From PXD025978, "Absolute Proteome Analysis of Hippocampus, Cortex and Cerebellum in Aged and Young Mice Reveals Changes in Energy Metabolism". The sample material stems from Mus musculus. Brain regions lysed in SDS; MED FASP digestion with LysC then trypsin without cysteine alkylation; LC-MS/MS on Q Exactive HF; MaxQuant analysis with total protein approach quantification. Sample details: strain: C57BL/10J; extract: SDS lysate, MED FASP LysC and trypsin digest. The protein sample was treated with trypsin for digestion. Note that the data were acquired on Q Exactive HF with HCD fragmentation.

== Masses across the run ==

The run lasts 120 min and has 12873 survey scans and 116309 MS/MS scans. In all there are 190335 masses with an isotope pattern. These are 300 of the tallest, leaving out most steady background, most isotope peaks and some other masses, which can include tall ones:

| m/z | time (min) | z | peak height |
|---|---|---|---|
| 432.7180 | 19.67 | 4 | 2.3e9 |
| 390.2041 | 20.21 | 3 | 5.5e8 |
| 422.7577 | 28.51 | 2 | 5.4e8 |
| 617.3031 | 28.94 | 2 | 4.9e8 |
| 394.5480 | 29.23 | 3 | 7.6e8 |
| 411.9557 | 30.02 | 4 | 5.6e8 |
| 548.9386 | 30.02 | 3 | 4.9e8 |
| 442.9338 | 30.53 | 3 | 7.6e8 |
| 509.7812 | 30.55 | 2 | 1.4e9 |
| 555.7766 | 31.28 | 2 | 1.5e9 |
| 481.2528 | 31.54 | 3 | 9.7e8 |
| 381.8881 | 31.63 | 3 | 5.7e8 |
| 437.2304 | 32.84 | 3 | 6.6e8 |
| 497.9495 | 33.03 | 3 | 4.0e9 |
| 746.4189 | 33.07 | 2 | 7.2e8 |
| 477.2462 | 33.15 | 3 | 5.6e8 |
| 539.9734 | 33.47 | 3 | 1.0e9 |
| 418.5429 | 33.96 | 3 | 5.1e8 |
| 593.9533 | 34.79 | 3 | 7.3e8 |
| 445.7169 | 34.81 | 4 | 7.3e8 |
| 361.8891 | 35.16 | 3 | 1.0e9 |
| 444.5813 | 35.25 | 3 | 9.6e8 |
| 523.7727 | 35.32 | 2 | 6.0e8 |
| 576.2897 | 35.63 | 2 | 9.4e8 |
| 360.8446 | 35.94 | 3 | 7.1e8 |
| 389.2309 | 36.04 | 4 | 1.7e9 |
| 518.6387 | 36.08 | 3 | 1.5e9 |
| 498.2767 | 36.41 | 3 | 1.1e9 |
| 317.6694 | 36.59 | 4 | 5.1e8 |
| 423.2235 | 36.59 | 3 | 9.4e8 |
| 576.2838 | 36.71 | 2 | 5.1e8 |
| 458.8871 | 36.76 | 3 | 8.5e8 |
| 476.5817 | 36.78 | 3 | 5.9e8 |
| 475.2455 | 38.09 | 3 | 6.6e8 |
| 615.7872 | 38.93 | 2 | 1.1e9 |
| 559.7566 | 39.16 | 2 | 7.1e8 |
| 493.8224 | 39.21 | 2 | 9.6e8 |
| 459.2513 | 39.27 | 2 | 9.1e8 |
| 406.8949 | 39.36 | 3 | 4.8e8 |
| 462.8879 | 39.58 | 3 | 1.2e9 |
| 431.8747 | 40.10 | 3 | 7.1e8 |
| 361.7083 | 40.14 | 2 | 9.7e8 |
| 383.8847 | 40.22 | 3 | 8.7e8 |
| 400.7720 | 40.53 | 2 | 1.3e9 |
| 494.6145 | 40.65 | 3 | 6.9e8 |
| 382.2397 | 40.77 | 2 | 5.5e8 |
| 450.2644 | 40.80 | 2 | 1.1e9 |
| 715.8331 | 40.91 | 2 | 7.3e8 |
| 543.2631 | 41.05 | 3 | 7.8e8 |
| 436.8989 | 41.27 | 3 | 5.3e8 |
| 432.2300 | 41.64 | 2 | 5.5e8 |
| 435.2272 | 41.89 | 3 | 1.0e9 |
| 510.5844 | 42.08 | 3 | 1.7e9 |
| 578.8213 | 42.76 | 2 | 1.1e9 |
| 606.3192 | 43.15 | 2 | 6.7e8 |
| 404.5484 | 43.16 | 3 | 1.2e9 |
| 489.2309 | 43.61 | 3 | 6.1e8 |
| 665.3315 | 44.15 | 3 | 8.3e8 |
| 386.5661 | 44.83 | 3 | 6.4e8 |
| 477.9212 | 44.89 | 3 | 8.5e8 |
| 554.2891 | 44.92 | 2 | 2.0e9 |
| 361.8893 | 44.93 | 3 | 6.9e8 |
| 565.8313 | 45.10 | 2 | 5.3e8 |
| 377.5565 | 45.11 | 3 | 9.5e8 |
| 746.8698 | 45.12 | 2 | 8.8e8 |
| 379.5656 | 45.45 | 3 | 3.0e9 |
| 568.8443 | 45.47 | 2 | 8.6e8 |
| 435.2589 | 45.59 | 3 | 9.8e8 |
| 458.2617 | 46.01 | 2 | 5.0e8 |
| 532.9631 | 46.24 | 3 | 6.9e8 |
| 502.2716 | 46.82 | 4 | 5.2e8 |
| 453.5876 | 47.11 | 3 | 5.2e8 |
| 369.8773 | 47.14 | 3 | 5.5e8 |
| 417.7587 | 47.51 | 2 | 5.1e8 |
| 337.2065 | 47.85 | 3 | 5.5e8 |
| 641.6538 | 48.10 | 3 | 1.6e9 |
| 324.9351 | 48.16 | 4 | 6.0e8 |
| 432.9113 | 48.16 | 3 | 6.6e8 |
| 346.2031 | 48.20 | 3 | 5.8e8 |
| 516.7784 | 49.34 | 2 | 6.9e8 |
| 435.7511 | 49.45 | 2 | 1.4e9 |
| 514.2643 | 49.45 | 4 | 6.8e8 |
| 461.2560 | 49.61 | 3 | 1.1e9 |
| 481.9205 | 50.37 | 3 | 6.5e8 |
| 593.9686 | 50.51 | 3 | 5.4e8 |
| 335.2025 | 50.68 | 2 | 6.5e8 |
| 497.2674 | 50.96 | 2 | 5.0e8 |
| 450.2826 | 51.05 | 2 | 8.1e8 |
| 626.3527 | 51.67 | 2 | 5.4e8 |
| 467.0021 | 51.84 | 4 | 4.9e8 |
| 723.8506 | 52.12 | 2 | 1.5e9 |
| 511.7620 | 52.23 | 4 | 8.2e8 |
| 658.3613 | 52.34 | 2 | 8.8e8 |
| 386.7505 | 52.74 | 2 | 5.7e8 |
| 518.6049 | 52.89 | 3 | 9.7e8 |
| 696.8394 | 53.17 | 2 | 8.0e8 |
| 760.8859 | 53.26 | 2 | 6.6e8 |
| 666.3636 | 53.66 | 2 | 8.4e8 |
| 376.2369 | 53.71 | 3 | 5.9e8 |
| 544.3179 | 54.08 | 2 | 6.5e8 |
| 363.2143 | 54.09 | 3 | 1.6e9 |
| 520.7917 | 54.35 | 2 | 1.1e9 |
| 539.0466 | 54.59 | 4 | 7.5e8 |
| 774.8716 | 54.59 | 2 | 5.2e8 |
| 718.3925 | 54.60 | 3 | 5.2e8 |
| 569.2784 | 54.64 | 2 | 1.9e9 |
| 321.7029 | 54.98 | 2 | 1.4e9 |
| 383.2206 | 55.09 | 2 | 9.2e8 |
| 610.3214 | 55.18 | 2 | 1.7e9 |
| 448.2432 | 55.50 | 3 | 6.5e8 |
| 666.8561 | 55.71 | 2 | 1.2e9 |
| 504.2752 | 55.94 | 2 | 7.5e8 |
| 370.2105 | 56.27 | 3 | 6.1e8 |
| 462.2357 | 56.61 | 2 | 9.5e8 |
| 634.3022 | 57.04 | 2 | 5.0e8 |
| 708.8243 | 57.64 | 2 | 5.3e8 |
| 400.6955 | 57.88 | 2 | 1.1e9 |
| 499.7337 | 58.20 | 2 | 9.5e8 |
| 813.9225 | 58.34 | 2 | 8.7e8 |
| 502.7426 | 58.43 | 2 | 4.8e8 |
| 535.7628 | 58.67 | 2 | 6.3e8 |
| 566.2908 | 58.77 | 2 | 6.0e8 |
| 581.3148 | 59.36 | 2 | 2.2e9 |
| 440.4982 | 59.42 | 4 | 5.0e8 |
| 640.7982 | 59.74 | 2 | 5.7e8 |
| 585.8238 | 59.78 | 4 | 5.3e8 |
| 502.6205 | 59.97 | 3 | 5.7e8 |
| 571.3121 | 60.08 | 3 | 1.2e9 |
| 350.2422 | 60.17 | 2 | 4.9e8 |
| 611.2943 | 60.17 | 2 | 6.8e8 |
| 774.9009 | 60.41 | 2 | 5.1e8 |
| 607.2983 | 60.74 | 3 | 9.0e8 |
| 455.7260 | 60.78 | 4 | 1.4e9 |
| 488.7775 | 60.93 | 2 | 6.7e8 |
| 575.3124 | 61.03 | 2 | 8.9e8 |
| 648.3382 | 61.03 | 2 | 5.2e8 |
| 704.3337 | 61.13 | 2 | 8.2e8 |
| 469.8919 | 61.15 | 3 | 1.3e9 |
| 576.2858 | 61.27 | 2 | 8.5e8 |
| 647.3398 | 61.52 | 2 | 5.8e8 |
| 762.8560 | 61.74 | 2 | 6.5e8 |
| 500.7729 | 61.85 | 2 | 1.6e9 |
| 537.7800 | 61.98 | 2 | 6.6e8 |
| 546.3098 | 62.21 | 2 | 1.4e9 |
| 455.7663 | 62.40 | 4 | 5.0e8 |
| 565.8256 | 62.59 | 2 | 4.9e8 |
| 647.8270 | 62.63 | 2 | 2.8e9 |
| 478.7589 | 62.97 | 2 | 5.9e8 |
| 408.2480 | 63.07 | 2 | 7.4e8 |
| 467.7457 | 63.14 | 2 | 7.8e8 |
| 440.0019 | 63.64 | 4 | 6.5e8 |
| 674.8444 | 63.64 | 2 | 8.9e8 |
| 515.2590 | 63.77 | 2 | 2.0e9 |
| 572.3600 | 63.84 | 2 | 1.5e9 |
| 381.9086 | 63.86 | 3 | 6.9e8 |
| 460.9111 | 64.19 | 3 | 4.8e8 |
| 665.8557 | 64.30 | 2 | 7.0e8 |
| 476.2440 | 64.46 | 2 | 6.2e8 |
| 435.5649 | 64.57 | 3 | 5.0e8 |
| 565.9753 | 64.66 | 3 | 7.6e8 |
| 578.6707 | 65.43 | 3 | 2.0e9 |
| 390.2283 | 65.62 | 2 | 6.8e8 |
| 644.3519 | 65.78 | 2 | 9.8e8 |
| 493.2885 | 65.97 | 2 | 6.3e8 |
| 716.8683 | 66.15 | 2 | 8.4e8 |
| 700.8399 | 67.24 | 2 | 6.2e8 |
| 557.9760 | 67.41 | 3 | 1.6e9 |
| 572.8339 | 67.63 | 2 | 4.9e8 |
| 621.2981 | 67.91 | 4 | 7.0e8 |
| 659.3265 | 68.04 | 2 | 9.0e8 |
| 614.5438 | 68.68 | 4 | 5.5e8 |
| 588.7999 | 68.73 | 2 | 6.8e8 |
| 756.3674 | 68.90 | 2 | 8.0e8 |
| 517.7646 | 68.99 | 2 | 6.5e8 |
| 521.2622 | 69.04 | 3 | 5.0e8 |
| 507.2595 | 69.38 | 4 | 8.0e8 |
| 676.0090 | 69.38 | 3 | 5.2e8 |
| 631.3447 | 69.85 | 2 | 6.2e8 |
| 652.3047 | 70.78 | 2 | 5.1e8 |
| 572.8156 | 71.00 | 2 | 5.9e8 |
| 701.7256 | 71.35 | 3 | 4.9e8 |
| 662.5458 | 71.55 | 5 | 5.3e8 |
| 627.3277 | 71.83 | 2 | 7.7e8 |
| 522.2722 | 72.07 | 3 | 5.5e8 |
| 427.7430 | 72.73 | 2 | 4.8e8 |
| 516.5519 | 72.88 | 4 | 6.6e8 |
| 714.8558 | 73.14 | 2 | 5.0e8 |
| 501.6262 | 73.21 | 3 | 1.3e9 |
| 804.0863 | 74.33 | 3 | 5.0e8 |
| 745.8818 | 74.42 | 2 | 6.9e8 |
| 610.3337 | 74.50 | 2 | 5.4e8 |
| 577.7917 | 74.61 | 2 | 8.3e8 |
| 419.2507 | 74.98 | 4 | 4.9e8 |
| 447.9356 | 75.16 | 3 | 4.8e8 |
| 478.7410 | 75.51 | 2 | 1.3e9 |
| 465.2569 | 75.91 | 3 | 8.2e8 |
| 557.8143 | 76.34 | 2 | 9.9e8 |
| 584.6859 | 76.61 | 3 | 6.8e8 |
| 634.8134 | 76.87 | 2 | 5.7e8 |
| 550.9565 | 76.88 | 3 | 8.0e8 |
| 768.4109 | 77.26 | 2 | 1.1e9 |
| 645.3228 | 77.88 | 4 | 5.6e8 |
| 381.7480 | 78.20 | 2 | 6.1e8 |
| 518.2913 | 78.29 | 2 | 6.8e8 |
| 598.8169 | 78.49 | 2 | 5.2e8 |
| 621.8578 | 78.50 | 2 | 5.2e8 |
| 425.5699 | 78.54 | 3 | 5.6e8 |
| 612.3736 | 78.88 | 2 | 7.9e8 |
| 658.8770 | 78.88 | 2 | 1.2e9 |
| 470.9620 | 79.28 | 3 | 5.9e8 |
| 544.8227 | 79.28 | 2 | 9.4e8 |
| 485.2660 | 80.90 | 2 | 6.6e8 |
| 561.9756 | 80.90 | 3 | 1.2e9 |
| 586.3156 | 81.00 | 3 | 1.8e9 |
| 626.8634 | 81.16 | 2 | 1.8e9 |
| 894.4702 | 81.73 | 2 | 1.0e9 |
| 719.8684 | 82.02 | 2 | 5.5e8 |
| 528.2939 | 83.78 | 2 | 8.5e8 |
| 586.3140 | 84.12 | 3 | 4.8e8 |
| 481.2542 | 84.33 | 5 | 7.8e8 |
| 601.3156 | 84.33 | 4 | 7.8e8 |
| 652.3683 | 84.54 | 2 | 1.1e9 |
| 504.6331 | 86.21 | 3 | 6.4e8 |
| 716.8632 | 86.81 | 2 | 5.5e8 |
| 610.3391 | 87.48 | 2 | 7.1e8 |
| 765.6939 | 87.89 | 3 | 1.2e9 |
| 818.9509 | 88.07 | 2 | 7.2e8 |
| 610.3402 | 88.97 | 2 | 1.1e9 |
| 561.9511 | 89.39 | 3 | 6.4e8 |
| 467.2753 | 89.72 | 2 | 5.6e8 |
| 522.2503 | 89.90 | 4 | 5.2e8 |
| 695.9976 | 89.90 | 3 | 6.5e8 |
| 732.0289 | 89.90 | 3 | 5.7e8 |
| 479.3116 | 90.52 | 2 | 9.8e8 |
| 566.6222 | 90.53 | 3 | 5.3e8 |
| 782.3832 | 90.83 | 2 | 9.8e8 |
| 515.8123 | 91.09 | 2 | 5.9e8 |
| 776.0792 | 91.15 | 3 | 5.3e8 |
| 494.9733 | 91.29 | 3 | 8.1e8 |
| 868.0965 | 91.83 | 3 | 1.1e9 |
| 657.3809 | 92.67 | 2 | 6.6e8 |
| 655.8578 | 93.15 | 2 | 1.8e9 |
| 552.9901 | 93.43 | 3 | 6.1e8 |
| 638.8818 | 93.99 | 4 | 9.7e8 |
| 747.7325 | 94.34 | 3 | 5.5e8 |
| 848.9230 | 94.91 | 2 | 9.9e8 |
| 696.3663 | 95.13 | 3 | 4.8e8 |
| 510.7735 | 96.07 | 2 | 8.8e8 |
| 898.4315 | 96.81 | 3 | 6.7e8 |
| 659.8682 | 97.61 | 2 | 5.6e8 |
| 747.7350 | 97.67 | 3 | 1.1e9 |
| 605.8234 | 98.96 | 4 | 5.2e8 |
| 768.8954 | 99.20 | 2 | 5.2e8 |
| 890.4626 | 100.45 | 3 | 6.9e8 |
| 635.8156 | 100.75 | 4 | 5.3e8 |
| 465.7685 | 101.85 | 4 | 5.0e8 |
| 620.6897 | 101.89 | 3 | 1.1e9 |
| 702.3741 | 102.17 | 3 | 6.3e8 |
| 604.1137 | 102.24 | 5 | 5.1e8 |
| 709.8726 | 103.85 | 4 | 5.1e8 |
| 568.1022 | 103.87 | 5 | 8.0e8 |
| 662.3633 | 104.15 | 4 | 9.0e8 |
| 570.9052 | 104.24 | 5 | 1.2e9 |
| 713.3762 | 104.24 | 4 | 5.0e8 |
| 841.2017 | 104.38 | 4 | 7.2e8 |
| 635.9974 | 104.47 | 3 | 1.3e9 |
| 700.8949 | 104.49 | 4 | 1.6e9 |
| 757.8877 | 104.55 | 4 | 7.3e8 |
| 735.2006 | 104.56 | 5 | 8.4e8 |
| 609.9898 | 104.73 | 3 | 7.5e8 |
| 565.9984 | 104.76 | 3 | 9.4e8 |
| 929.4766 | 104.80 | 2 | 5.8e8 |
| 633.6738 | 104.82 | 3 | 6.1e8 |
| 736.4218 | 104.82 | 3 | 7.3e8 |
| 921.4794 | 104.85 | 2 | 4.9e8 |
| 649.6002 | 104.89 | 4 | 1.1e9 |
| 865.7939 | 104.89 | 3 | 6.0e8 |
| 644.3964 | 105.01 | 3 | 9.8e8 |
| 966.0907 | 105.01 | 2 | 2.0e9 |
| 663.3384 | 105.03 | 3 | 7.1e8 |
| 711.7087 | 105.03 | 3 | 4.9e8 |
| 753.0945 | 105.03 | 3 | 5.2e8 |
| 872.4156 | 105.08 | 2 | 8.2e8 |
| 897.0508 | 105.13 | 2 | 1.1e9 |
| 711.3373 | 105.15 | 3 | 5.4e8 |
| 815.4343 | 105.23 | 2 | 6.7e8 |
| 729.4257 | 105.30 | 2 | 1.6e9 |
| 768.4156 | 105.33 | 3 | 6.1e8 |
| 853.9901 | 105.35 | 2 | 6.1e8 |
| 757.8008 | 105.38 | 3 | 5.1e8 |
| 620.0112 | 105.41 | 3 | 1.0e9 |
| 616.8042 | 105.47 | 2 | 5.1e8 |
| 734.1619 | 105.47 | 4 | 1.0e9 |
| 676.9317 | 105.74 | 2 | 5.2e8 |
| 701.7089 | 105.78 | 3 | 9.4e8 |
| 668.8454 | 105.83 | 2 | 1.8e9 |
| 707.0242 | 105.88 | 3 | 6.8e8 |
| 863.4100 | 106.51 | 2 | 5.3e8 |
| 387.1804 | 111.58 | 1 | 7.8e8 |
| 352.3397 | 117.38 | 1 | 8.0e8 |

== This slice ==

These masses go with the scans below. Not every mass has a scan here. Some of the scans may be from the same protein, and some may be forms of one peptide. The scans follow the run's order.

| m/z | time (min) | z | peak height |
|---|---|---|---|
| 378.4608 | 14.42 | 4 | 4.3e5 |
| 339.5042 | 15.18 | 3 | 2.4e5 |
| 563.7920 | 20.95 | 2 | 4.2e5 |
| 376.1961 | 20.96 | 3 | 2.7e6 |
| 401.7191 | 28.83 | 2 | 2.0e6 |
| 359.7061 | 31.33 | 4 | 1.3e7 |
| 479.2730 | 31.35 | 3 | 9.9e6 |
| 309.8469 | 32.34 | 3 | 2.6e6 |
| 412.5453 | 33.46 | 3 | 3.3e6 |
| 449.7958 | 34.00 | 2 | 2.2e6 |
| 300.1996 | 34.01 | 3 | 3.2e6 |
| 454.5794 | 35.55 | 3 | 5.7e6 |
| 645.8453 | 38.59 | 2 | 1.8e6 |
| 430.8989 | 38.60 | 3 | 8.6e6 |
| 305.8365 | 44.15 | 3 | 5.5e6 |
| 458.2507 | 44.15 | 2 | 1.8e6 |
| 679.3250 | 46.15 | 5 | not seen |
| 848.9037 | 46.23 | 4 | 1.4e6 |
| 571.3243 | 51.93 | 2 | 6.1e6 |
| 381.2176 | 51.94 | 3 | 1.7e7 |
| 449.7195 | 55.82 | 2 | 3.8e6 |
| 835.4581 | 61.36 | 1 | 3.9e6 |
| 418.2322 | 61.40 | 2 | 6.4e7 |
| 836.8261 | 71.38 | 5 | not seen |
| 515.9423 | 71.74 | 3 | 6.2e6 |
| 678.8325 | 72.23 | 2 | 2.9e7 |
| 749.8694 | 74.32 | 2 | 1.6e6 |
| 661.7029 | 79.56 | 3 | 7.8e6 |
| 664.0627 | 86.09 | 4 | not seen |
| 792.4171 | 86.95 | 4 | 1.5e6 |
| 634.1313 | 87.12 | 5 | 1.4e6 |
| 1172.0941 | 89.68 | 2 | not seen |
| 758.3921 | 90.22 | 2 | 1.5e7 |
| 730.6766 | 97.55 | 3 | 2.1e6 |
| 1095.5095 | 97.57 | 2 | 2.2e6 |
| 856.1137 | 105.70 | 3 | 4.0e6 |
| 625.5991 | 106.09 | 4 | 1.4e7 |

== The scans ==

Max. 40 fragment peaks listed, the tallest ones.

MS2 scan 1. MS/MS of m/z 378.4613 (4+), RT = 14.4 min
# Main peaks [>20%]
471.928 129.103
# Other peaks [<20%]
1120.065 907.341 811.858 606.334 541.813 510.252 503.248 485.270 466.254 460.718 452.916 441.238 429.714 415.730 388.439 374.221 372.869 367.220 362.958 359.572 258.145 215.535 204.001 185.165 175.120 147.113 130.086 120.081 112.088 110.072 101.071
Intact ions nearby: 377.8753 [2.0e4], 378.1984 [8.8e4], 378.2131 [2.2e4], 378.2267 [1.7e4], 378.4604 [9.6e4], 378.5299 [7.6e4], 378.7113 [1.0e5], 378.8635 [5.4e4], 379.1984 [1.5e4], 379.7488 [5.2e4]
Ranked matches: unidentified

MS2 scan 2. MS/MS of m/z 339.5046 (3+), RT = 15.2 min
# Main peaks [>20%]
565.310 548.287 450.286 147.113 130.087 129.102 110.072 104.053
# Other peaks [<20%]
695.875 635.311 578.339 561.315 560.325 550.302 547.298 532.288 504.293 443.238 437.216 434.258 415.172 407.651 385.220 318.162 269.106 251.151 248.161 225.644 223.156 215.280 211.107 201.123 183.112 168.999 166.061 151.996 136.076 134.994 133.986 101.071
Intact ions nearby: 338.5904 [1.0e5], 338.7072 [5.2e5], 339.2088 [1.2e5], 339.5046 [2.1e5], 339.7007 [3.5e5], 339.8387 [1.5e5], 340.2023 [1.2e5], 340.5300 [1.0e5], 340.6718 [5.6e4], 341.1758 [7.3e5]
Ranked matches:
1) MHIHSYTK (secure)
Protein: Glutamate carboxypeptidase 2 (Folh1, O35409)
Marked peaks: {"104.053": "M immonium", "110.072": "H immonium", "129.102": "y1-H2O", "130.087": "y1-NH3", "136.076": "Y immonium", "147.113": "y1", "248.161": "y2", "269.106": "b2", "318.162": "y5(2+)", "443.238": "y7(2+)", "635.311": "y5"}

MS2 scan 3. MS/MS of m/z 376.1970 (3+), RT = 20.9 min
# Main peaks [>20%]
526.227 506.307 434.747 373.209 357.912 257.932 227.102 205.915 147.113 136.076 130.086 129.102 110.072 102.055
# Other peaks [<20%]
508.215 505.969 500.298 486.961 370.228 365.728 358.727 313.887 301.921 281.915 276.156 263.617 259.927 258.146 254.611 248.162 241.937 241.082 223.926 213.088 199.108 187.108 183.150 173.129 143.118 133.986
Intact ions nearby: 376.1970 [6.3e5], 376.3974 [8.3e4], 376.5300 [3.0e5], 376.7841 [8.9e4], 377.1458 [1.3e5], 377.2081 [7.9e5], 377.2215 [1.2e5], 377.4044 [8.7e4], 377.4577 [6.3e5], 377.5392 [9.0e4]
Ranked matches:
1) EEERPLPEK (secure)
Protein: Potassium voltage-gated channel subfamily A member 1 (Kcna1, P16388)
Marked peaks: {"102.055": "a1", "129.102": "y1-H2O", "130.086": "y1-NH3", "147.113": "y1", "187.108": "y3(2+)", "199.108": "internal PE-CO", "227.102": "internal PE", "241.082": "b2-H2O", "258.146": "y2-H2O", "263.617": "b4-H2O(2+)", "276.156": "y2", "370.228": "y6(2+)", "373.209": "y3", "434.747": "y7(2+)", "526.227": "b4-H2O"}

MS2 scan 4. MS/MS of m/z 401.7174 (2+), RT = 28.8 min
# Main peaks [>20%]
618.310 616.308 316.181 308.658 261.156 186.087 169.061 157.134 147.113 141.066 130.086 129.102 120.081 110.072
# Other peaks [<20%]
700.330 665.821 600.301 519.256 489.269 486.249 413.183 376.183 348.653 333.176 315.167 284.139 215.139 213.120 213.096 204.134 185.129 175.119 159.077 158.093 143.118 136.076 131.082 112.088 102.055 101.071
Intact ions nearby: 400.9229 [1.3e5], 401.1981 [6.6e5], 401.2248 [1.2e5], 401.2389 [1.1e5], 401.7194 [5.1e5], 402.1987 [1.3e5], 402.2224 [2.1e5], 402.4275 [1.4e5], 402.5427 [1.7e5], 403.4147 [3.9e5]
Ranked matches:
1) AIEIDNK (probable)
Protein: Mitochondrial import receptor subunit TOM70 (Tomm70, Q9CZW5)
Marked peaks: {"102.055": "E immonium", "129.102": "y1-H2O", "130.086": "y1-NH3", "147.113": "y1", "157.134": "a2", "185.129": "b2", "261.156": "y2", "376.183": "y3", "489.269": "y4", "600.301": "y5-H2O", "618.310": "y5"}

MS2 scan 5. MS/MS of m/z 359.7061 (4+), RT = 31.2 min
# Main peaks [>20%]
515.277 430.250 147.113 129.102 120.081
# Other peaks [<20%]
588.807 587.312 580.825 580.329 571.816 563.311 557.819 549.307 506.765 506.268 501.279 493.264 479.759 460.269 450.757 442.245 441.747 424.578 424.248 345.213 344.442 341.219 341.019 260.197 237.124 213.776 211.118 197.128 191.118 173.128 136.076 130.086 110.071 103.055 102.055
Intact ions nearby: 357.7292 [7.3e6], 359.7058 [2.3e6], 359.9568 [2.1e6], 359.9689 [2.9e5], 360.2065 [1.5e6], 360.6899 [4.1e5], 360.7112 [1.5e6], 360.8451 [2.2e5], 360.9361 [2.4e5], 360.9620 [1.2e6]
Ranked matches:
1) FARNTSRITELK (probable)
Protein: Prefoldin subunit 4 (Pfdn4, Q3UWL8)
Marked peaks: {"102.055": "E immonium", "120.081": "F immonium", "129.102": "y1-H2O", "130.086": "y1-NH3", "147.113": "y1", "191.118": "a2", "260.197": "y2", "430.250": "y11(3+)", "515.277": "b9-H2O(2+)", "588.807": "b10(2+)"}

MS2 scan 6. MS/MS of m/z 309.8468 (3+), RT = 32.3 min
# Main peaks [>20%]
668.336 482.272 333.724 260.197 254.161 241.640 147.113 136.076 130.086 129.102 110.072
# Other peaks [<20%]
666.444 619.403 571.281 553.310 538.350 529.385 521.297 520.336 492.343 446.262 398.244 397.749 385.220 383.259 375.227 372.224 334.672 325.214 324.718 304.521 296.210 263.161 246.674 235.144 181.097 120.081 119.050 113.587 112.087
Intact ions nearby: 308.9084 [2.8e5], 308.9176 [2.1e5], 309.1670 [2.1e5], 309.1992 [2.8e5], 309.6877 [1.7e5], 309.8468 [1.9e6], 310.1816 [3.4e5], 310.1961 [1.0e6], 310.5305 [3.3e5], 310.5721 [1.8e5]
Ranked matches:
1) PRIDADLK (secure)
Protein: GMP reductase 1 (Gmpr, Q9DCZ1)
Marked peaks: {"112.087": "R-NH3 immonium", "129.102": "y1-H2O", "130.086": "y1-NH3", "147.113": "y1", "241.640": "b4(2+)", "254.161": "b2", "260.197": "y2", "334.672": "b6(2+)", "375.227": "y3", "385.220": "internal RID", "446.262": "y4", "482.272": "b4", "553.310": "b5", "668.336": "b6"}

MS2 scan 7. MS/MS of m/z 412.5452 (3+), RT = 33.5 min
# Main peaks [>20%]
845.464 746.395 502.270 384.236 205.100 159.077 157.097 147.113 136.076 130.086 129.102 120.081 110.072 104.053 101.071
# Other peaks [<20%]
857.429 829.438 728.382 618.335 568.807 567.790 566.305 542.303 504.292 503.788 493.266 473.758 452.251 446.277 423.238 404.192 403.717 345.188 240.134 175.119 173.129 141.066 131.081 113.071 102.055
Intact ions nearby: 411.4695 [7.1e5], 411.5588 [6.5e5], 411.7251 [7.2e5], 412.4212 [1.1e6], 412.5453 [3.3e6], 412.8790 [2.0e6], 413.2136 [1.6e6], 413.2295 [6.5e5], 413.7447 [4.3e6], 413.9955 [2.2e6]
Ranked matches: no confident match

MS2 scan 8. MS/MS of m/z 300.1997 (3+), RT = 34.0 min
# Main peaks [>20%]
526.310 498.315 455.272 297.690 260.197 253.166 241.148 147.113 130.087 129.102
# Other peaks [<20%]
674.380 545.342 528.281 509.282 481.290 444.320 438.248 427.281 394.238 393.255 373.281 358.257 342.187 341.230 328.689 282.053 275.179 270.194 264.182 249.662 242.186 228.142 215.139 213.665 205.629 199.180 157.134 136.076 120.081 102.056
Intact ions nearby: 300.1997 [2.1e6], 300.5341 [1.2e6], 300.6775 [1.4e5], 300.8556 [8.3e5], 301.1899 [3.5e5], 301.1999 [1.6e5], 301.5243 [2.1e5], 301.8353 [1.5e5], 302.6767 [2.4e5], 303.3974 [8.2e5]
Ranked matches:
1) LRANALIK (secure)
Protein: Mitochondrial import receptor subunit TOM70 (Tomm70, Q9CZW5)
Marked peaks: {"129.102": "y1-H2O", "130.087": "y1-NH3", "147.113": "y1", "228.142": "b4(2+)", "242.186": "y2-H2O", "253.166": "b2-NH3", "260.197": "y2", "270.194": "b2", "341.230": "b3", "342.187": "internal RAN", "373.281": "y3", "393.255": "y7(2+)", "427.281": "a4", "438.248": "b4-NH3", "444.320": "y4", "455.272": "b4", "498.315": "a5", "509.282": "b5-NH3", "526.310": "b5"}

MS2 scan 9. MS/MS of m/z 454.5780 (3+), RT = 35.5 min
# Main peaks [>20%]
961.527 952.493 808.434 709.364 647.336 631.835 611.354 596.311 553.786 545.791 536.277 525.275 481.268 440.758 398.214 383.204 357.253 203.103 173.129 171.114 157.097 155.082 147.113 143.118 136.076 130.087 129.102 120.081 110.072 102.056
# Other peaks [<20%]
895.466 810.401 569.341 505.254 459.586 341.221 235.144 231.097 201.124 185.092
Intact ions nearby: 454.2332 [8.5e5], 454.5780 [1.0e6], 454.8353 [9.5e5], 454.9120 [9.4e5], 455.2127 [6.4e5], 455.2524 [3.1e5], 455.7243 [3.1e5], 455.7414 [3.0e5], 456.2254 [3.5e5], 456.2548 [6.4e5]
Ranked matches:
1) VGVGPGSVCTTRTK (secure)
Protein: GMP reductase 1 (Gmpr, Q9DCZ1)
Marked peaks: {"129.102": "a2", "130.087": "y1-NH3", "147.113": "y1", "157.097": "b2", "525.275": "y10(2+)", "536.277": "b7-H2O", "553.786": "y11(2+)", "631.835": "y13(2+)", "709.364": "y6", "808.434": "y7", "895.466": "y8", "952.493": "y9"}

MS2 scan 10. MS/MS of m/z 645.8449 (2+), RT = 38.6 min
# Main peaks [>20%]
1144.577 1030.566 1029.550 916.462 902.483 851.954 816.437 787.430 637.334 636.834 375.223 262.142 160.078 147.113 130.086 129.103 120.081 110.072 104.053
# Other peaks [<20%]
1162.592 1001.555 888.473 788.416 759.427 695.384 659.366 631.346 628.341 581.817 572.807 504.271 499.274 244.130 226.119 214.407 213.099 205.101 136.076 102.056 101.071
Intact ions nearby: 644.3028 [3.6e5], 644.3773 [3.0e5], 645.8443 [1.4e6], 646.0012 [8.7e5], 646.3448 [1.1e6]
Ranked matches:
1) FNQRLQELDK (secure)
Protein: Glutamate carboxypeptidase 2 (Folh1, O35409)
Marked peaks: {"101.071": "Q immonium", "102.056": "E immonium", "120.081": "F immonium", "129.103": "y1-H2O", "130.086": "y1-NH3", "147.113": "y1", "244.130": "y2-H2O", "262.142": "y2", "375.223": "y3", "504.271": "y4", "636.834": "p-H2O(2+)", "637.334": "p-NH3(2+)", "659.366": "b5", "759.427": "a6", "787.430": "b6", "888.473": "a7", "916.462": "b7", "1001.555": "a8", "1029.550": "b8", "1144.577": "b9"}

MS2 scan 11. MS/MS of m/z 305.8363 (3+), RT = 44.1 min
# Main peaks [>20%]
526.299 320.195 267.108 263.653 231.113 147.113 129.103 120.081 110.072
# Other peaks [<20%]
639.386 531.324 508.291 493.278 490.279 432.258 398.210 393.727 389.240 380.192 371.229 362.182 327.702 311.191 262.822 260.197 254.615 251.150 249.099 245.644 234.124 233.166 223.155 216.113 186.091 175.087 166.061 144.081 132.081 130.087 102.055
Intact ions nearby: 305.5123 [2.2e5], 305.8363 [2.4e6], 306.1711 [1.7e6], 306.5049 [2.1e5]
Ranked matches:
1) EFLHELK (secure)
Protein: Glutamate carboxypeptidase 2 (Folh1, O35409) (or a close relative)
Marked peaks: {"102.055": "a1", "110.072": "H immonium", "120.081": "F immonium", "129.103": "y1-H2O", "130.087": "y1-NH3", "147.113": "y1", "223.155": "internal LH-CO", "249.099": "internal HE-H2O", "251.150": "internal LH", "260.197": "y2", "262.822": "y6(3+)", "263.653": "y4(2+)", "267.108": "internal HE", "311.191": "y5-H2O(2+)", "320.195": "y5(2+)", "362.182": "internal LHE-H2O", "371.229": "y3-H2O", "380.192": "internal LHE", "389.240": "y3", "393.727": "y6(2+)", "493.278": "internal LHEL", "508.291": "y4-H2O", "526.299": "y4", "639.386": "y5"}

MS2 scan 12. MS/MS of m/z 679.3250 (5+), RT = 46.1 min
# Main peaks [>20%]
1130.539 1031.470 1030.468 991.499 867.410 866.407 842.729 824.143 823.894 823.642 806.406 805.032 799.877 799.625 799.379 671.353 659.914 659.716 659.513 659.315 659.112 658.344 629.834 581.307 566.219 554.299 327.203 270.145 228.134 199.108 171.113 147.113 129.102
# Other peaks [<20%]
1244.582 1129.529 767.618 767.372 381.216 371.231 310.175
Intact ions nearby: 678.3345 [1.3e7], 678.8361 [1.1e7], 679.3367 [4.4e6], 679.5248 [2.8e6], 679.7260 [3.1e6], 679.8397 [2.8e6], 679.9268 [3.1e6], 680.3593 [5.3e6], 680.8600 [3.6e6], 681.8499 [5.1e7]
Ranked matches:
1) TPEGRASPALGSGHHDGSGDSLEMSSLDRAQAAK (uncertain)
Protein: Mitochondrial import receptor subunit TOM70 (Tomm70, Q9CZW5), if the peptide is right
Marked peaks: {"129.102": "y1-H2O", "147.113": "y1", "171.113": "a2", "199.108": "b2", "659.112": "y33(5+)", "659.315": "y33(5+) 13C", "659.513": "y33(5+) 13C2", "659.716": "y33(5+) 13C3", "805.032": "y24(3+)", "842.729": "y25(3+)", "866.407": "y26(3+)"}

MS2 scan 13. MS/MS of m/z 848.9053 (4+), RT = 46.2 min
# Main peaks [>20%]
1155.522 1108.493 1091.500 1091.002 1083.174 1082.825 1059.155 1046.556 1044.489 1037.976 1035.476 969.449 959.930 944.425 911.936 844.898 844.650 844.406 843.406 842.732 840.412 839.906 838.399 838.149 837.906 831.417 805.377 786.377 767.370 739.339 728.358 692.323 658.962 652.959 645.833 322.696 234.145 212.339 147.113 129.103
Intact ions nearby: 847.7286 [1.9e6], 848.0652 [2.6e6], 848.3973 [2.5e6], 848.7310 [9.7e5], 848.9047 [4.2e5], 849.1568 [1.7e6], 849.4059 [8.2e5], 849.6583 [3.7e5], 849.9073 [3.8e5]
Ranked matches:
1) TPEGRASPALGSGHHDGSGDSLEMSSLDRAQAAK (probable)
Protein: Mitochondrial import receptor subunit TOM70 (Tomm70, Q9CZW5)
Marked peaks: {"129.103": "y1-H2O", "147.113": "y1", "322.696": "y6(2+)", "692.323": "y20(3+)", "728.358": "b15(2+)", "739.339": "b23(3+)", "805.377": "b17-H2O(2+)", "839.906": "y16(2+)", "840.412": "y16(2+) 13C", "842.732": "y25(3+)", "844.406": "p-H2O(4+)", "844.650": "p-NH3(4+)", "844.898": "p-NH3(4+) 13C", "911.936": "y18(2+)", "969.449": "y19(2+)", "1035.476": "b31(3+)", "1037.976": "y20(2+)", "1046.556": "y10", "1059.155": "b32(3+)", "1082.825": "b33(3+)", "1108.493": "b23(2+)"}

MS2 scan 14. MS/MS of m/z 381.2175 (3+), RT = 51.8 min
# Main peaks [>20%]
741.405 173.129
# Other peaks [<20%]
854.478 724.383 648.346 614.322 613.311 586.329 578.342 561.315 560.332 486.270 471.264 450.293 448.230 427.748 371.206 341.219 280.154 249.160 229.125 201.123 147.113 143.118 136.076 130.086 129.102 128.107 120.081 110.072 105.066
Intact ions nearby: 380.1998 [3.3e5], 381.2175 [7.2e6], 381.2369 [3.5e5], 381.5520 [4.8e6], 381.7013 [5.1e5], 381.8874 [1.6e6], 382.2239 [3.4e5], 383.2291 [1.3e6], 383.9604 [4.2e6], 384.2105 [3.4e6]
Ranked matches:
1) SISLYQRFK (secure)
Protein: Protein FAM210A (Fam210a, Q8BGY7)
Marked peaks: {"120.081": "F immonium", "129.102": "y1-H2O", "130.086": "y1-NH3", "136.076": "Y immonium", "147.113": "y1", "173.129": "a2", "201.123": "b2", "371.206": "y5(2+)", "427.748": "y6(2+)", "448.230": "internal YQR", "471.264": "y7(2+)", "560.332": "y4-H2O", "561.315": "y4-NH3", "578.342": "y4", "724.383": "y5-NH3", "741.405": "y5"}

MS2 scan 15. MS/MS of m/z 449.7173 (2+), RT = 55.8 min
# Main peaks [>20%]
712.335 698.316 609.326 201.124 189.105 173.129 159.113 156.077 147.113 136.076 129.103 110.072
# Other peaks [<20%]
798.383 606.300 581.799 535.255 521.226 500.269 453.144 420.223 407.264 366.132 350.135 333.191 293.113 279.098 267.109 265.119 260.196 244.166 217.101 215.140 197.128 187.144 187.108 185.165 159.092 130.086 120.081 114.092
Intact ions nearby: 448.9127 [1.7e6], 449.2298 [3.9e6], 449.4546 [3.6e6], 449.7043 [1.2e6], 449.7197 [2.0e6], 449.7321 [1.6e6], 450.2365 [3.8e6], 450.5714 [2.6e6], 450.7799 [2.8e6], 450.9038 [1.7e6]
Ranked matches:
1) SLYDSWK (probable)
Protein: Glutamate carboxypeptidase 2 (Folh1, O35409)
Marked peaks: {"129.103": "y1-H2O", "130.086": "y1-NH3", "136.076": "Y immonium", "147.113": "y1", "159.092": "W immonium", "173.129": "a2", "201.124": "b2", "279.098": "internal YD", "333.191": "y2", "366.132": "internal YDS", "420.223": "y3", "535.255": "y4", "698.316": "y5"}

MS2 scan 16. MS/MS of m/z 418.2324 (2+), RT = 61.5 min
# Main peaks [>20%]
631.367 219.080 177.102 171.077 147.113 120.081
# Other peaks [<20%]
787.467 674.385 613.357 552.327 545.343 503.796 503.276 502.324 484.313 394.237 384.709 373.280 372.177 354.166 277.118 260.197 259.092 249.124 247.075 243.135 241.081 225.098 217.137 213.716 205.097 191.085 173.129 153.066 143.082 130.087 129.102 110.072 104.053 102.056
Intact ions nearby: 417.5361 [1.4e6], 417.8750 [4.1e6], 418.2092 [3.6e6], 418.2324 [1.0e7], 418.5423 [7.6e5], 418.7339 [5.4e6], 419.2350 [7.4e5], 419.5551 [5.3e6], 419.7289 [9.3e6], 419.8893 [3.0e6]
Ranked matches:
1) GFEEIIK (secure)
Protein: Mitochondrial import receptor subunit TOM70 (Tomm70, Q9CZW5)
Marked peaks: {"102.056": "E immonium", "120.081": "F immonium", "129.102": "y1-H2O", "130.087": "y1-NH3", "147.113": "y1", "177.102": "a2", "205.097": "b2", "241.081": "internal EE-H2O", "243.135": "internal EI", "249.124": "internal FE-CO", "259.092": "internal EE", "260.197": "y2", "277.118": "internal FE", "354.166": "internal EEI-H2O", "372.177": "internal EEI", "373.280": "y3", "484.313": "y4-H2O", "502.324": "y4", "613.357": "y5-H2O", "631.367": "y5"}

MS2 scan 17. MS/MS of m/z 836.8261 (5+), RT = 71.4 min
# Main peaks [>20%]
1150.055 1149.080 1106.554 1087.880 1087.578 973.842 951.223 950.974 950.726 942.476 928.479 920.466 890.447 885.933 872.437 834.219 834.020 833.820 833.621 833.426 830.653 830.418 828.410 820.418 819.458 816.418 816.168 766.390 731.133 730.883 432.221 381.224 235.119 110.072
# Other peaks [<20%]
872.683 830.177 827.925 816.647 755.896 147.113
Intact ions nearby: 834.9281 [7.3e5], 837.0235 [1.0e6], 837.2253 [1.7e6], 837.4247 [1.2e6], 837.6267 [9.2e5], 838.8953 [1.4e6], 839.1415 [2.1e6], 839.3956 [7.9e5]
Ranked matches: no reliable match

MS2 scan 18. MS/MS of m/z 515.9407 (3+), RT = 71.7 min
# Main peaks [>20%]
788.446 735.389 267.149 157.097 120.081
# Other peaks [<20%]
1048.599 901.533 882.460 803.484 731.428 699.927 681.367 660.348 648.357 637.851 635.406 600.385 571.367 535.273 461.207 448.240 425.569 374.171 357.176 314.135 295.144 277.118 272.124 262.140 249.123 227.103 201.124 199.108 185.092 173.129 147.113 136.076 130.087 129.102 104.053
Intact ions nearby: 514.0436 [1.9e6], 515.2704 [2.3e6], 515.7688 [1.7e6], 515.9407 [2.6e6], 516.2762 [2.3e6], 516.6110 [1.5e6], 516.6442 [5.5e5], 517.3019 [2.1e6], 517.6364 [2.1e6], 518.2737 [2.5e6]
Ranked matches:
1) SPSPEFIGMPRISK (secure)
Protein: Glutamate carboxypeptidase 2 (Folh1, O35409)
Marked peaks: {"104.053": "M immonium", "120.081": "F immonium", "129.102": "y1-H2O", "130.087": "y1-NH3", "147.113": "y1", "157.097": "a2", "173.129": "internal IS-CO", "185.092": "b2", "199.108": "internal PE-CO", "201.124": "internal IS", "227.103": "internal PE", "249.123": "internal EF-CO", "272.124": "b3", "277.118": "internal EF", "314.135": "internal SPE", "374.171": "internal PEF", "425.569": "y11(3+)", "461.207": "internal SPEF", "600.385": "y5", "637.851": "y11(2+)", "681.367": "y12(2+)", "731.428": "y6", "788.446": "y7", "901.533": "y8", "1048.599": "y9"}
Probable second peptide in the scan: FFSLSSVDK (2+, m/z 515.27): y2 262.140, b2 295.144, y4 448.240, y5 535.273, y6 648.357, y7 735.389, y8 882.460

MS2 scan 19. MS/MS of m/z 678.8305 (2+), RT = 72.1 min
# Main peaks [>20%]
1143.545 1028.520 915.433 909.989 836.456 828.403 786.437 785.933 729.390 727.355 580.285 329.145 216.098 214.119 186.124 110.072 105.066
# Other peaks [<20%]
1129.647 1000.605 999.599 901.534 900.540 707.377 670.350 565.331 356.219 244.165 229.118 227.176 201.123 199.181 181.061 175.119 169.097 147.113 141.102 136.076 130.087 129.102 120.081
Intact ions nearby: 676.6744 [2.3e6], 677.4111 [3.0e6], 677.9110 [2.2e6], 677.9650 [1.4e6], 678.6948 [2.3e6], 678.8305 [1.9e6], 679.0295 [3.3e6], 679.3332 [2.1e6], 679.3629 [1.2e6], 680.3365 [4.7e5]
Ranked matches:
1) NVDLSTFYQNR (secure)
Protein: Mitochondrial import receptor subunit TOM70 (Tomm70, Q9CZW5)
Marked peaks: {"120.081": "F immonium", "136.076": "Y immonium", "175.119": "y1", "186.124": "a2", "201.123": "internal LS", "214.119": "b2", "229.118": "internal DL", "329.145": "b3", "580.285": "y4", "727.355": "y5", "828.403": "y6", "915.433": "y7", "1028.520": "y8", "1143.545": "y9"}

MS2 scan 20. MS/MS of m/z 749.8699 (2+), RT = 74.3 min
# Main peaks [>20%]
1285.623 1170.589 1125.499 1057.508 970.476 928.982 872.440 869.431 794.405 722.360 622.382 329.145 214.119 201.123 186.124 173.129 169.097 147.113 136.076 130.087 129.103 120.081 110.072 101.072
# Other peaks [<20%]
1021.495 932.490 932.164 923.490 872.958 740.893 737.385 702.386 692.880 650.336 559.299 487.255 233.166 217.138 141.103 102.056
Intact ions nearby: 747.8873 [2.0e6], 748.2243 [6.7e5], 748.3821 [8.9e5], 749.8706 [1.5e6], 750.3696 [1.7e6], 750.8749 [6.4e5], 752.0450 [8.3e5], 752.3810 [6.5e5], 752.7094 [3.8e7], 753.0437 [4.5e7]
Relative to scan 19, the neutral mass is about 142.08 Da heavier. Recurring here: that scan's b2 and b3. Moved by the same mass: scan 19's y4 to 722.360 (y6 here), y5 to 869.431 (y7 here), y6 to 970.476 (y8 here), y7 to 1057.508 (y9 here), y8 to 1170.589 (y10 here).
Ranked matches:
1) NVDLSTFYQNRAA (secure)
Protein: Mitochondrial import receptor subunit TOM70 (Tomm70, Q9CZW5)
Marked peaks: {"101.072": "Q immonium", "120.081": "F immonium", "136.076": "Y immonium", "173.129": "internal LS-CO", "186.124": "a2", "201.123": "internal LS", "214.119": "b2", "329.145": "b3", "559.299": "y5", "722.360": "y6", "869.431": "y7", "970.476": "y8", "1057.508": "y9", "1170.589": "y10", "1285.623": "y11"}

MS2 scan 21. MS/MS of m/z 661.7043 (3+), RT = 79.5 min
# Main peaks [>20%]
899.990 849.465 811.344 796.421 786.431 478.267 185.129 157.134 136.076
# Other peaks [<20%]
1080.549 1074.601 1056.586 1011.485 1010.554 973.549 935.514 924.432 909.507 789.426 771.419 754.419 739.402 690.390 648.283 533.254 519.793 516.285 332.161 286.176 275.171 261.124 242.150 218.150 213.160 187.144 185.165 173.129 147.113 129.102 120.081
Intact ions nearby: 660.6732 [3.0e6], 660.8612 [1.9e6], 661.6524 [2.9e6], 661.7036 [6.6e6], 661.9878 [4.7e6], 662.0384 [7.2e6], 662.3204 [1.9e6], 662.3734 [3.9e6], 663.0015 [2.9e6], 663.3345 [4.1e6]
Ranked matches:
1) IATPARYTVTLGGTSFTVK (probable)
Protein: Protein FAM210A (Fam210a, Q8BGY7)
Marked peaks: {"120.081": "F immonium", "129.102": "y1-H2O", "136.076": "Y immonium", "147.113": "y1", "157.134": "a2", "185.129": "b2", "286.176": "b3", "739.402": "y7", "796.421": "y8", "849.465": "y16(2+)", "899.990": "y17(2+)", "909.507": "y9", "935.514": "y18(2+)", "973.549": "b9", "1010.554": "y10", "1056.586": "b10-H2O", "1074.601": "b10"}

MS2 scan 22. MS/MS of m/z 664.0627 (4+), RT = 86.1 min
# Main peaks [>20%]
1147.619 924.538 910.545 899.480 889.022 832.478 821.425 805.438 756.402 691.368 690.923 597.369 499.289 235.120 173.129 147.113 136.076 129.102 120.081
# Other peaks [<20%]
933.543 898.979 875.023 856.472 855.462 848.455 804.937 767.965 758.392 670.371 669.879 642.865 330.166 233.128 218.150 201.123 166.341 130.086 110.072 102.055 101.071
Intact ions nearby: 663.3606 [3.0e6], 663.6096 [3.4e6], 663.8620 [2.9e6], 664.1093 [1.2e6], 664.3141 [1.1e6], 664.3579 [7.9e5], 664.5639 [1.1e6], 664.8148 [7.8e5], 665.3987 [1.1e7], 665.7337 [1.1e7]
Ranked matches: unknown

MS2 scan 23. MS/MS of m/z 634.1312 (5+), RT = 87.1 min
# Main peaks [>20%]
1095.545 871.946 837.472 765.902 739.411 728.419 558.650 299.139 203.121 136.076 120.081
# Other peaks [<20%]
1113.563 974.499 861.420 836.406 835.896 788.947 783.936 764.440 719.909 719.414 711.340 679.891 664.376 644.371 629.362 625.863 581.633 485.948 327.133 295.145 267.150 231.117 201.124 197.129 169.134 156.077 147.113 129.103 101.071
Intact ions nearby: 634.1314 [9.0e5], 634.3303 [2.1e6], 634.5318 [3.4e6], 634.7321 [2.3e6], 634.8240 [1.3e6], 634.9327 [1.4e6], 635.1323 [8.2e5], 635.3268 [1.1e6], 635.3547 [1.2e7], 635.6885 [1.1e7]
Ranked matches:
1) TSLSSPPWQEVVLPDPVEETRHHAEVVK (uncertain)
Protein: Large ribosomal subunit protein bL21m (Mrpl21, Q9D1N9), if the peptide is right
Marked peaks: {"101.071": "Q immonium", "129.103": "y1-H2O", "147.113": "y1", "581.633": "y15(3+)", "664.376": "y6-H2O", "765.902": "y13(2+)", "871.946": "y15(2+)"}

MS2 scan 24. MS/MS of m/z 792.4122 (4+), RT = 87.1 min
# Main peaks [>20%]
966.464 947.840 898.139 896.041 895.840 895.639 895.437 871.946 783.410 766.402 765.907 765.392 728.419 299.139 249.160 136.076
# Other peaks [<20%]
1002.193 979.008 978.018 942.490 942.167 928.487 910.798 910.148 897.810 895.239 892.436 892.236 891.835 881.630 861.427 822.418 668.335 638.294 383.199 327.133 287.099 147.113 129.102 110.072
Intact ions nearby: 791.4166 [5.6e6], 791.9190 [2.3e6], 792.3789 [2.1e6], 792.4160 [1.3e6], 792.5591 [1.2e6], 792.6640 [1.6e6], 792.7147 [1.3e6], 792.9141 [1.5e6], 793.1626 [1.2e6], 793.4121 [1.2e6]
Ranked matches:
1) TSLSSPPWQEVVLPDPVEETRHHAEVVK (uncertain)
Protein: Large ribosomal subunit protein bL21m (Mrpl21, Q9D1N9), if the peptide is right
Marked peaks: {"110.072": "H immonium", "129.102": "y1-H2O", "147.113": "y1", "765.907": "y13(2+)", "766.402": "y13(2+) 13C", "871.946": "y15(2+)", "897.810": "y23(3+)", "898.139": "y23(3+) 13C", "928.487": "y16(2+)", "966.464": "b9-H2O", "978.018": "y17(2+)"}

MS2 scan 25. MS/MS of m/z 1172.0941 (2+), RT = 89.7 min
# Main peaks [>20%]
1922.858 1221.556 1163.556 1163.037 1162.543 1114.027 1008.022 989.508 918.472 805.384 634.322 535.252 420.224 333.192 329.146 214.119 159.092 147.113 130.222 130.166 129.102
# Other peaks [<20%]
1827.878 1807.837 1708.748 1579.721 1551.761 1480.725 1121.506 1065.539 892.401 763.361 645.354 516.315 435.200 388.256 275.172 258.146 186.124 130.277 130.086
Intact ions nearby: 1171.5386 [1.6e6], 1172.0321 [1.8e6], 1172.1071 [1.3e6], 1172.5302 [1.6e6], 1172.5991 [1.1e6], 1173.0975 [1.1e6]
Ranked matches:
1) NVDLSTFYQNRAAAFEQLQK (probable)
Protein: Mitochondrial import receptor subunit TOM70 (Tomm70, Q9CZW5)
Marked peaks: {"129.102": "y1-H2O", "130.086": "y1-NH3", "147.113": "y1", "186.124": "a2", "214.119": "b2", "258.146": "y2-NH3", "275.172": "y2", "329.146": "b3", "388.256": "y3", "516.315": "y4", "645.354": "y5", "1008.022": "y17(2+)", "1065.539": "y18(2+)", "1480.725": "b13", "1551.761": "b14", "1827.878": "b16"}
Probable second peptide in the scan: DYRQLELACETQEEVDSWK (2+, m/z 1171.54): y2 333.192, y3 420.224, b3 435.200, y4 535.252, y5 634.322, y6 763.361, b6 805.384, y7 892.401, b7 918.472, b8 989.508, y9 1121.506, b10 1221.556, b14 1708.748, b16 1922.858

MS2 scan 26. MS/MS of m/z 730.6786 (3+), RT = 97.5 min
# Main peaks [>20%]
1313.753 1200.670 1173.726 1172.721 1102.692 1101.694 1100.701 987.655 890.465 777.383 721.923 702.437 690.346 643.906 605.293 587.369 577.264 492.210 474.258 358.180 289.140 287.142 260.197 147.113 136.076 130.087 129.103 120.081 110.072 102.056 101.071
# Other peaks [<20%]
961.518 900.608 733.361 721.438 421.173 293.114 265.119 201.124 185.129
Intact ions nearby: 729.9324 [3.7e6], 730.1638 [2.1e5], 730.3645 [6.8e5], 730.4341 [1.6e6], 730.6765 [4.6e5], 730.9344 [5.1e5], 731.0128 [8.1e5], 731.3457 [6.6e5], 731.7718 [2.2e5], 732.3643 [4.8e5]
Ranked matches:
1) YEQAIQCYTEAISLCPTEK (secure)
Protein: Mitochondrial import receptor subunit TOM70 (Tomm70, Q9CZW5)
Marked peaks: {"101.071": "Q immonium", "102.056": "E immonium", "129.103": "y1-H2O", "130.087": "y1-NH3", "136.076": "Y immonium", "147.113": "y1", "185.129": "internal AI", "201.124": "internal IS", "265.119": "a2", "289.140": "y5(2+)", "293.114": "b2", "421.173": "b3", "474.258": "y4", "492.210": "b4", "577.264": "y5", "605.293": "b5", "690.346": "y6", "733.361": "b6", "777.383": "y7", "890.465": "y8"}

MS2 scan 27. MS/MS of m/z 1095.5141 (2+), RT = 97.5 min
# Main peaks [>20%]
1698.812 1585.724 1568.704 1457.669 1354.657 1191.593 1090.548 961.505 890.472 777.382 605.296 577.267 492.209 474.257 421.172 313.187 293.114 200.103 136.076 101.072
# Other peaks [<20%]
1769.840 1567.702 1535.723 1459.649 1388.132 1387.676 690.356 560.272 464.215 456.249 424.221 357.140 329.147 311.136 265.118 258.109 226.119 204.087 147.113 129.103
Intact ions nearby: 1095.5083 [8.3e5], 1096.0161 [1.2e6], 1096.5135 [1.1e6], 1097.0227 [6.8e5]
Same neutral mass as scan 26, in a different charge state and at about the same time. Recurring here: scan 26's b4, b5, y1, y4, y5, y6, y7 and y8.
Ranked matches:
1) YEQAIQCYTEAISLCPTEK (secure)
Protein: Mitochondrial import receptor subunit TOM70 (Tomm70, Q9CZW5)
Marked peaks: {"101.072": "Q immonium", "129.103": "y1-H2O", "136.076": "Y immonium", "147.113": "y1", "200.103": "internal QA", "258.109": "internal EQ", "265.118": "a2", "293.114": "b2", "311.136": "internal EQA-H2O", "313.187": "internal QAI", "329.147": "internal EQA", "421.172": "b3", "456.249": "y4-H2O", "464.215": "a4", "474.257": "y4", "492.209": "b4", "577.267": "y5", "605.296": "b5", "690.356": "y6", "777.382": "y7", "890.472": "y8", "961.505": "y9", "1090.548": "y10", "1191.593": "y11", "1354.657": "y12", "1457.669": "y13", "1568.704": "y14-NH3", "1585.724": "y14", "1698.812": "y15", "1769.840": "y16"}

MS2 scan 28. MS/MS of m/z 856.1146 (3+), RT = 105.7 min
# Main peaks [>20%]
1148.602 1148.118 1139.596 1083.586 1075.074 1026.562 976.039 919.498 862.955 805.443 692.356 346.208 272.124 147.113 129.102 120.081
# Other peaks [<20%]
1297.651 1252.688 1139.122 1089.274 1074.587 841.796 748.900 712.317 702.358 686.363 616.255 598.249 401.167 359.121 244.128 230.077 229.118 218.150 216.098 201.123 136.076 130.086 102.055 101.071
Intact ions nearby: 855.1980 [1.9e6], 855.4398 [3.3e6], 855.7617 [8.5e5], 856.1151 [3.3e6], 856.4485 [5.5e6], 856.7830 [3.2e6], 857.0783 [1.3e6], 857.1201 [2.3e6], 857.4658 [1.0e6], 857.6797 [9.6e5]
Ranked matches:
1) GDVENTILDILGGLRSTCTYVGAAK (secure)
Protein: GMP reductase 1 (Gmpr, Q9DCZ1)
Marked peaks: {"102.055": "E immonium", "129.102": "y1-H2O", "130.086": "y1-NH3", "136.076": "Y immonium", "147.113": "y1", "201.123": "y2-NH3", "216.098": "internal NT", "218.150": "y2", "229.118": "internal VE", "244.128": "a3", "272.124": "b3", "346.208": "y4", "401.167": "b4", "598.249": "b6-H2O", "616.255": "b6", "692.356": "y14(2+)", "712.317": "b7-NH3", "748.900": "y15(2+)", "805.443": "y16(2+)", "862.955": "y17(2+)", "919.498": "y18(2+)", "976.039": "y19(2+)", "1026.562": "y20(2+)", "1074.587": "y21-H2O(2+)", "1075.074": "y21-NH3(2+)", "1083.586": "y21(2+)", "1139.596": "y22-NH3(2+)"}

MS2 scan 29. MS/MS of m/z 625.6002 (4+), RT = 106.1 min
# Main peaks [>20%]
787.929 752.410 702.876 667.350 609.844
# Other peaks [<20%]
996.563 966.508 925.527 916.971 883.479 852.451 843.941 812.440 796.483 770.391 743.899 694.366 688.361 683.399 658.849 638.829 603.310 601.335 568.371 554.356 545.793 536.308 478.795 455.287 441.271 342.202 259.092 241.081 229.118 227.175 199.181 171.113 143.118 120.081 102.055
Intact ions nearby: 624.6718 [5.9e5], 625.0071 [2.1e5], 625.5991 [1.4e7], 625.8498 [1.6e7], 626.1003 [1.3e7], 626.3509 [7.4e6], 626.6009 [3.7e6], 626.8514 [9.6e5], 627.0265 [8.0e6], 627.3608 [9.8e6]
Ranked matches:
1) ILLDLVEEAVADFDACIRLRPK (secure)
Protein: Mitochondrial import receptor subunit TOM70 (Tomm70, Q9CZW5)
Marked peaks: {"102.055": "E immonium", "120.081": "F immonium", "143.118": "internal AV-CO", "171.113": "internal AV", "199.181": "a2", "227.175": "b2", "229.118": "internal LD", "241.081": "internal EE-H2O", "259.092": "internal EE", "342.202": "internal LLD", "441.271": "internal LDLV", "455.287": "b4", "478.795": "y8(2+)", "536.308": "y9(2+)", "568.371": "b5", "601.335": "y10-NH3(2+)", "609.844": "y10(2+)", "658.849": "y11-NH3(2+)", "667.350": "y11(2+)", "694.366": "y12-NH3(2+)", "702.876": "y12(2+)", "743.899": "y13-NH3(2+)", "752.410": "y13(2+)", "787.929": "y14(2+)", "796.483": "b7", "843.941": "y15-NH3(2+)", "852.451": "y15(2+)", "916.971": "y16(2+)", "925.527": "b8", "966.508": "y17(2+)", "996.563": "b9"}

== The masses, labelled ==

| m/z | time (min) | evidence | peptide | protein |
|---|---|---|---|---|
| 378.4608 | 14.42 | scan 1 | unlabelled | - |
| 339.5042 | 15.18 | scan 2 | MHIHSYTK | Folh1 |
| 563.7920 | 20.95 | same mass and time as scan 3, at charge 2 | EEERPLPEK | Kcna1 |
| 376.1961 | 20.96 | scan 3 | EEERPLPEK | Kcna1 |
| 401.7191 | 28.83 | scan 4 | AIEIDNK | Tomm70 |
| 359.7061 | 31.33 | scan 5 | FARNTSRITELK | Pfdn4 |
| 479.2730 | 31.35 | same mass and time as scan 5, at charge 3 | FARNTSRITELK | Pfdn4 |
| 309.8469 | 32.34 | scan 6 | PRIDADLK | Gmpr |
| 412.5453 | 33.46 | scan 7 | unlabelled | - |
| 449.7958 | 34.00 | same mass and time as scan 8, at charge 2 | LRANALIK | Tomm70 |
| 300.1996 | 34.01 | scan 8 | LRANALIK | Tomm70 |
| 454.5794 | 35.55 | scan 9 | VGVGPGSVCTTRTK | Gmpr |
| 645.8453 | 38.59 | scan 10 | FNQRLQELDK | Folh1 |
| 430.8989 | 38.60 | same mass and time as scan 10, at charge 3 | FNQRLQELDK | Folh1 |
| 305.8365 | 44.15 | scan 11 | EFLHELK | Folh1 (or a close relative) |
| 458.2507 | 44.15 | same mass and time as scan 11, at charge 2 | EFLHELK | Folh1 (or a close relative) |
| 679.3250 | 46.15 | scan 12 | TPEGRASPALGSGHHDGSGDSLEMSSLDRAQAAK (uncertain) | Tomm70, if the peptide is right |
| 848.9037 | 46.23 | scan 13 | TPEGRASPALGSGHHDGSGDSLEMSSLDRAQAAK | Tomm70 |
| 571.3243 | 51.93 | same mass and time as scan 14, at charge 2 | SISLYQRFK | Fam210a |
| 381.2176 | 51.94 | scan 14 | SISLYQRFK | Fam210a |
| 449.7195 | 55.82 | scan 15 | SLYDSWK | Folh1 |
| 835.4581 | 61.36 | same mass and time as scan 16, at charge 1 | GFEEIIK | Tomm70 |
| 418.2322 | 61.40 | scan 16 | GFEEIIK | Tomm70 |
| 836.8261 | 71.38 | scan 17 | unlabelled | - |
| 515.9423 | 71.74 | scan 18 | SPSPEFIGMPRISK | Folh1 |
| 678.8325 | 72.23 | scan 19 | NVDLSTFYQNR | Tomm70 |
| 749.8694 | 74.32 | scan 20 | NVDLSTFYQNRAA | Tomm70 |
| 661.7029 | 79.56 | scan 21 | IATPARYTVTLGGTSFTVK | Fam210a |
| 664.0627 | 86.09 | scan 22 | unlabelled | - |
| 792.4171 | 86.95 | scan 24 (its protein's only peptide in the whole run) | TSLSSPPWQEVVLPDPVEETRHHAEVVK (uncertain) | Mrpl21, if the peptide is right (rests on one peptide) |
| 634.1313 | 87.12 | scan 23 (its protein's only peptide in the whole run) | TSLSSPPWQEVVLPDPVEETRHHAEVVK (uncertain) | Mrpl21, if the peptide is right (rests on one peptide) |
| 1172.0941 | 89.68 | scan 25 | NVDLSTFYQNRAAAFEQLQK | Tomm70 |
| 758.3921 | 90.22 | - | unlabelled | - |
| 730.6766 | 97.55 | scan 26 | YEQAIQCYTEAISLCPTEK | Tomm70 |
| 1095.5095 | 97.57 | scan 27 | YEQAIQCYTEAISLCPTEK | Tomm70 |
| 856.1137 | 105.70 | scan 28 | GDVENTILDILGGLRSTCTYVGAAK | Gmpr |
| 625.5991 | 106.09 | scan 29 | ILLDLVEEAVADFDACIRLRPK | Tomm70 |

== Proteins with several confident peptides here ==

- Scans 2, 10, 11, 15 and 18: 5 peptides of Glutamate carboxypeptidase 2 (Folh1, O35409). These scans cover residues 62-68, 346-353, 494-500, 503-516 and 648-657 of its 752 residues. 1 of the peptides could also come from a close relative.
- Scans 4, 8, 13, 16, 19, 20, 25, 26, 27 and 29: 9 peptides of Mitochondrial import receptor subunit TOM70 (Tomm70, Q9CZW5). These scans cover residues 88-121, 133-171, 368-375, 415-436, 467-473 and 540-546 of its 611 residues. Scan 12 may belong here too.
- Scans 6, 9 and 28: 3 peptides of GMP reductase 1 (Gmpr, Q9DCZ1). These scans cover residues 2-9, 178-191 and 299-323 of its 345 residues.
- Scans 14 and 21: 2 peptides of Protein FAM210A (Fam210a, Q8BGY7). These scans cover residues 120-128 and 197-215 of its 273 residues.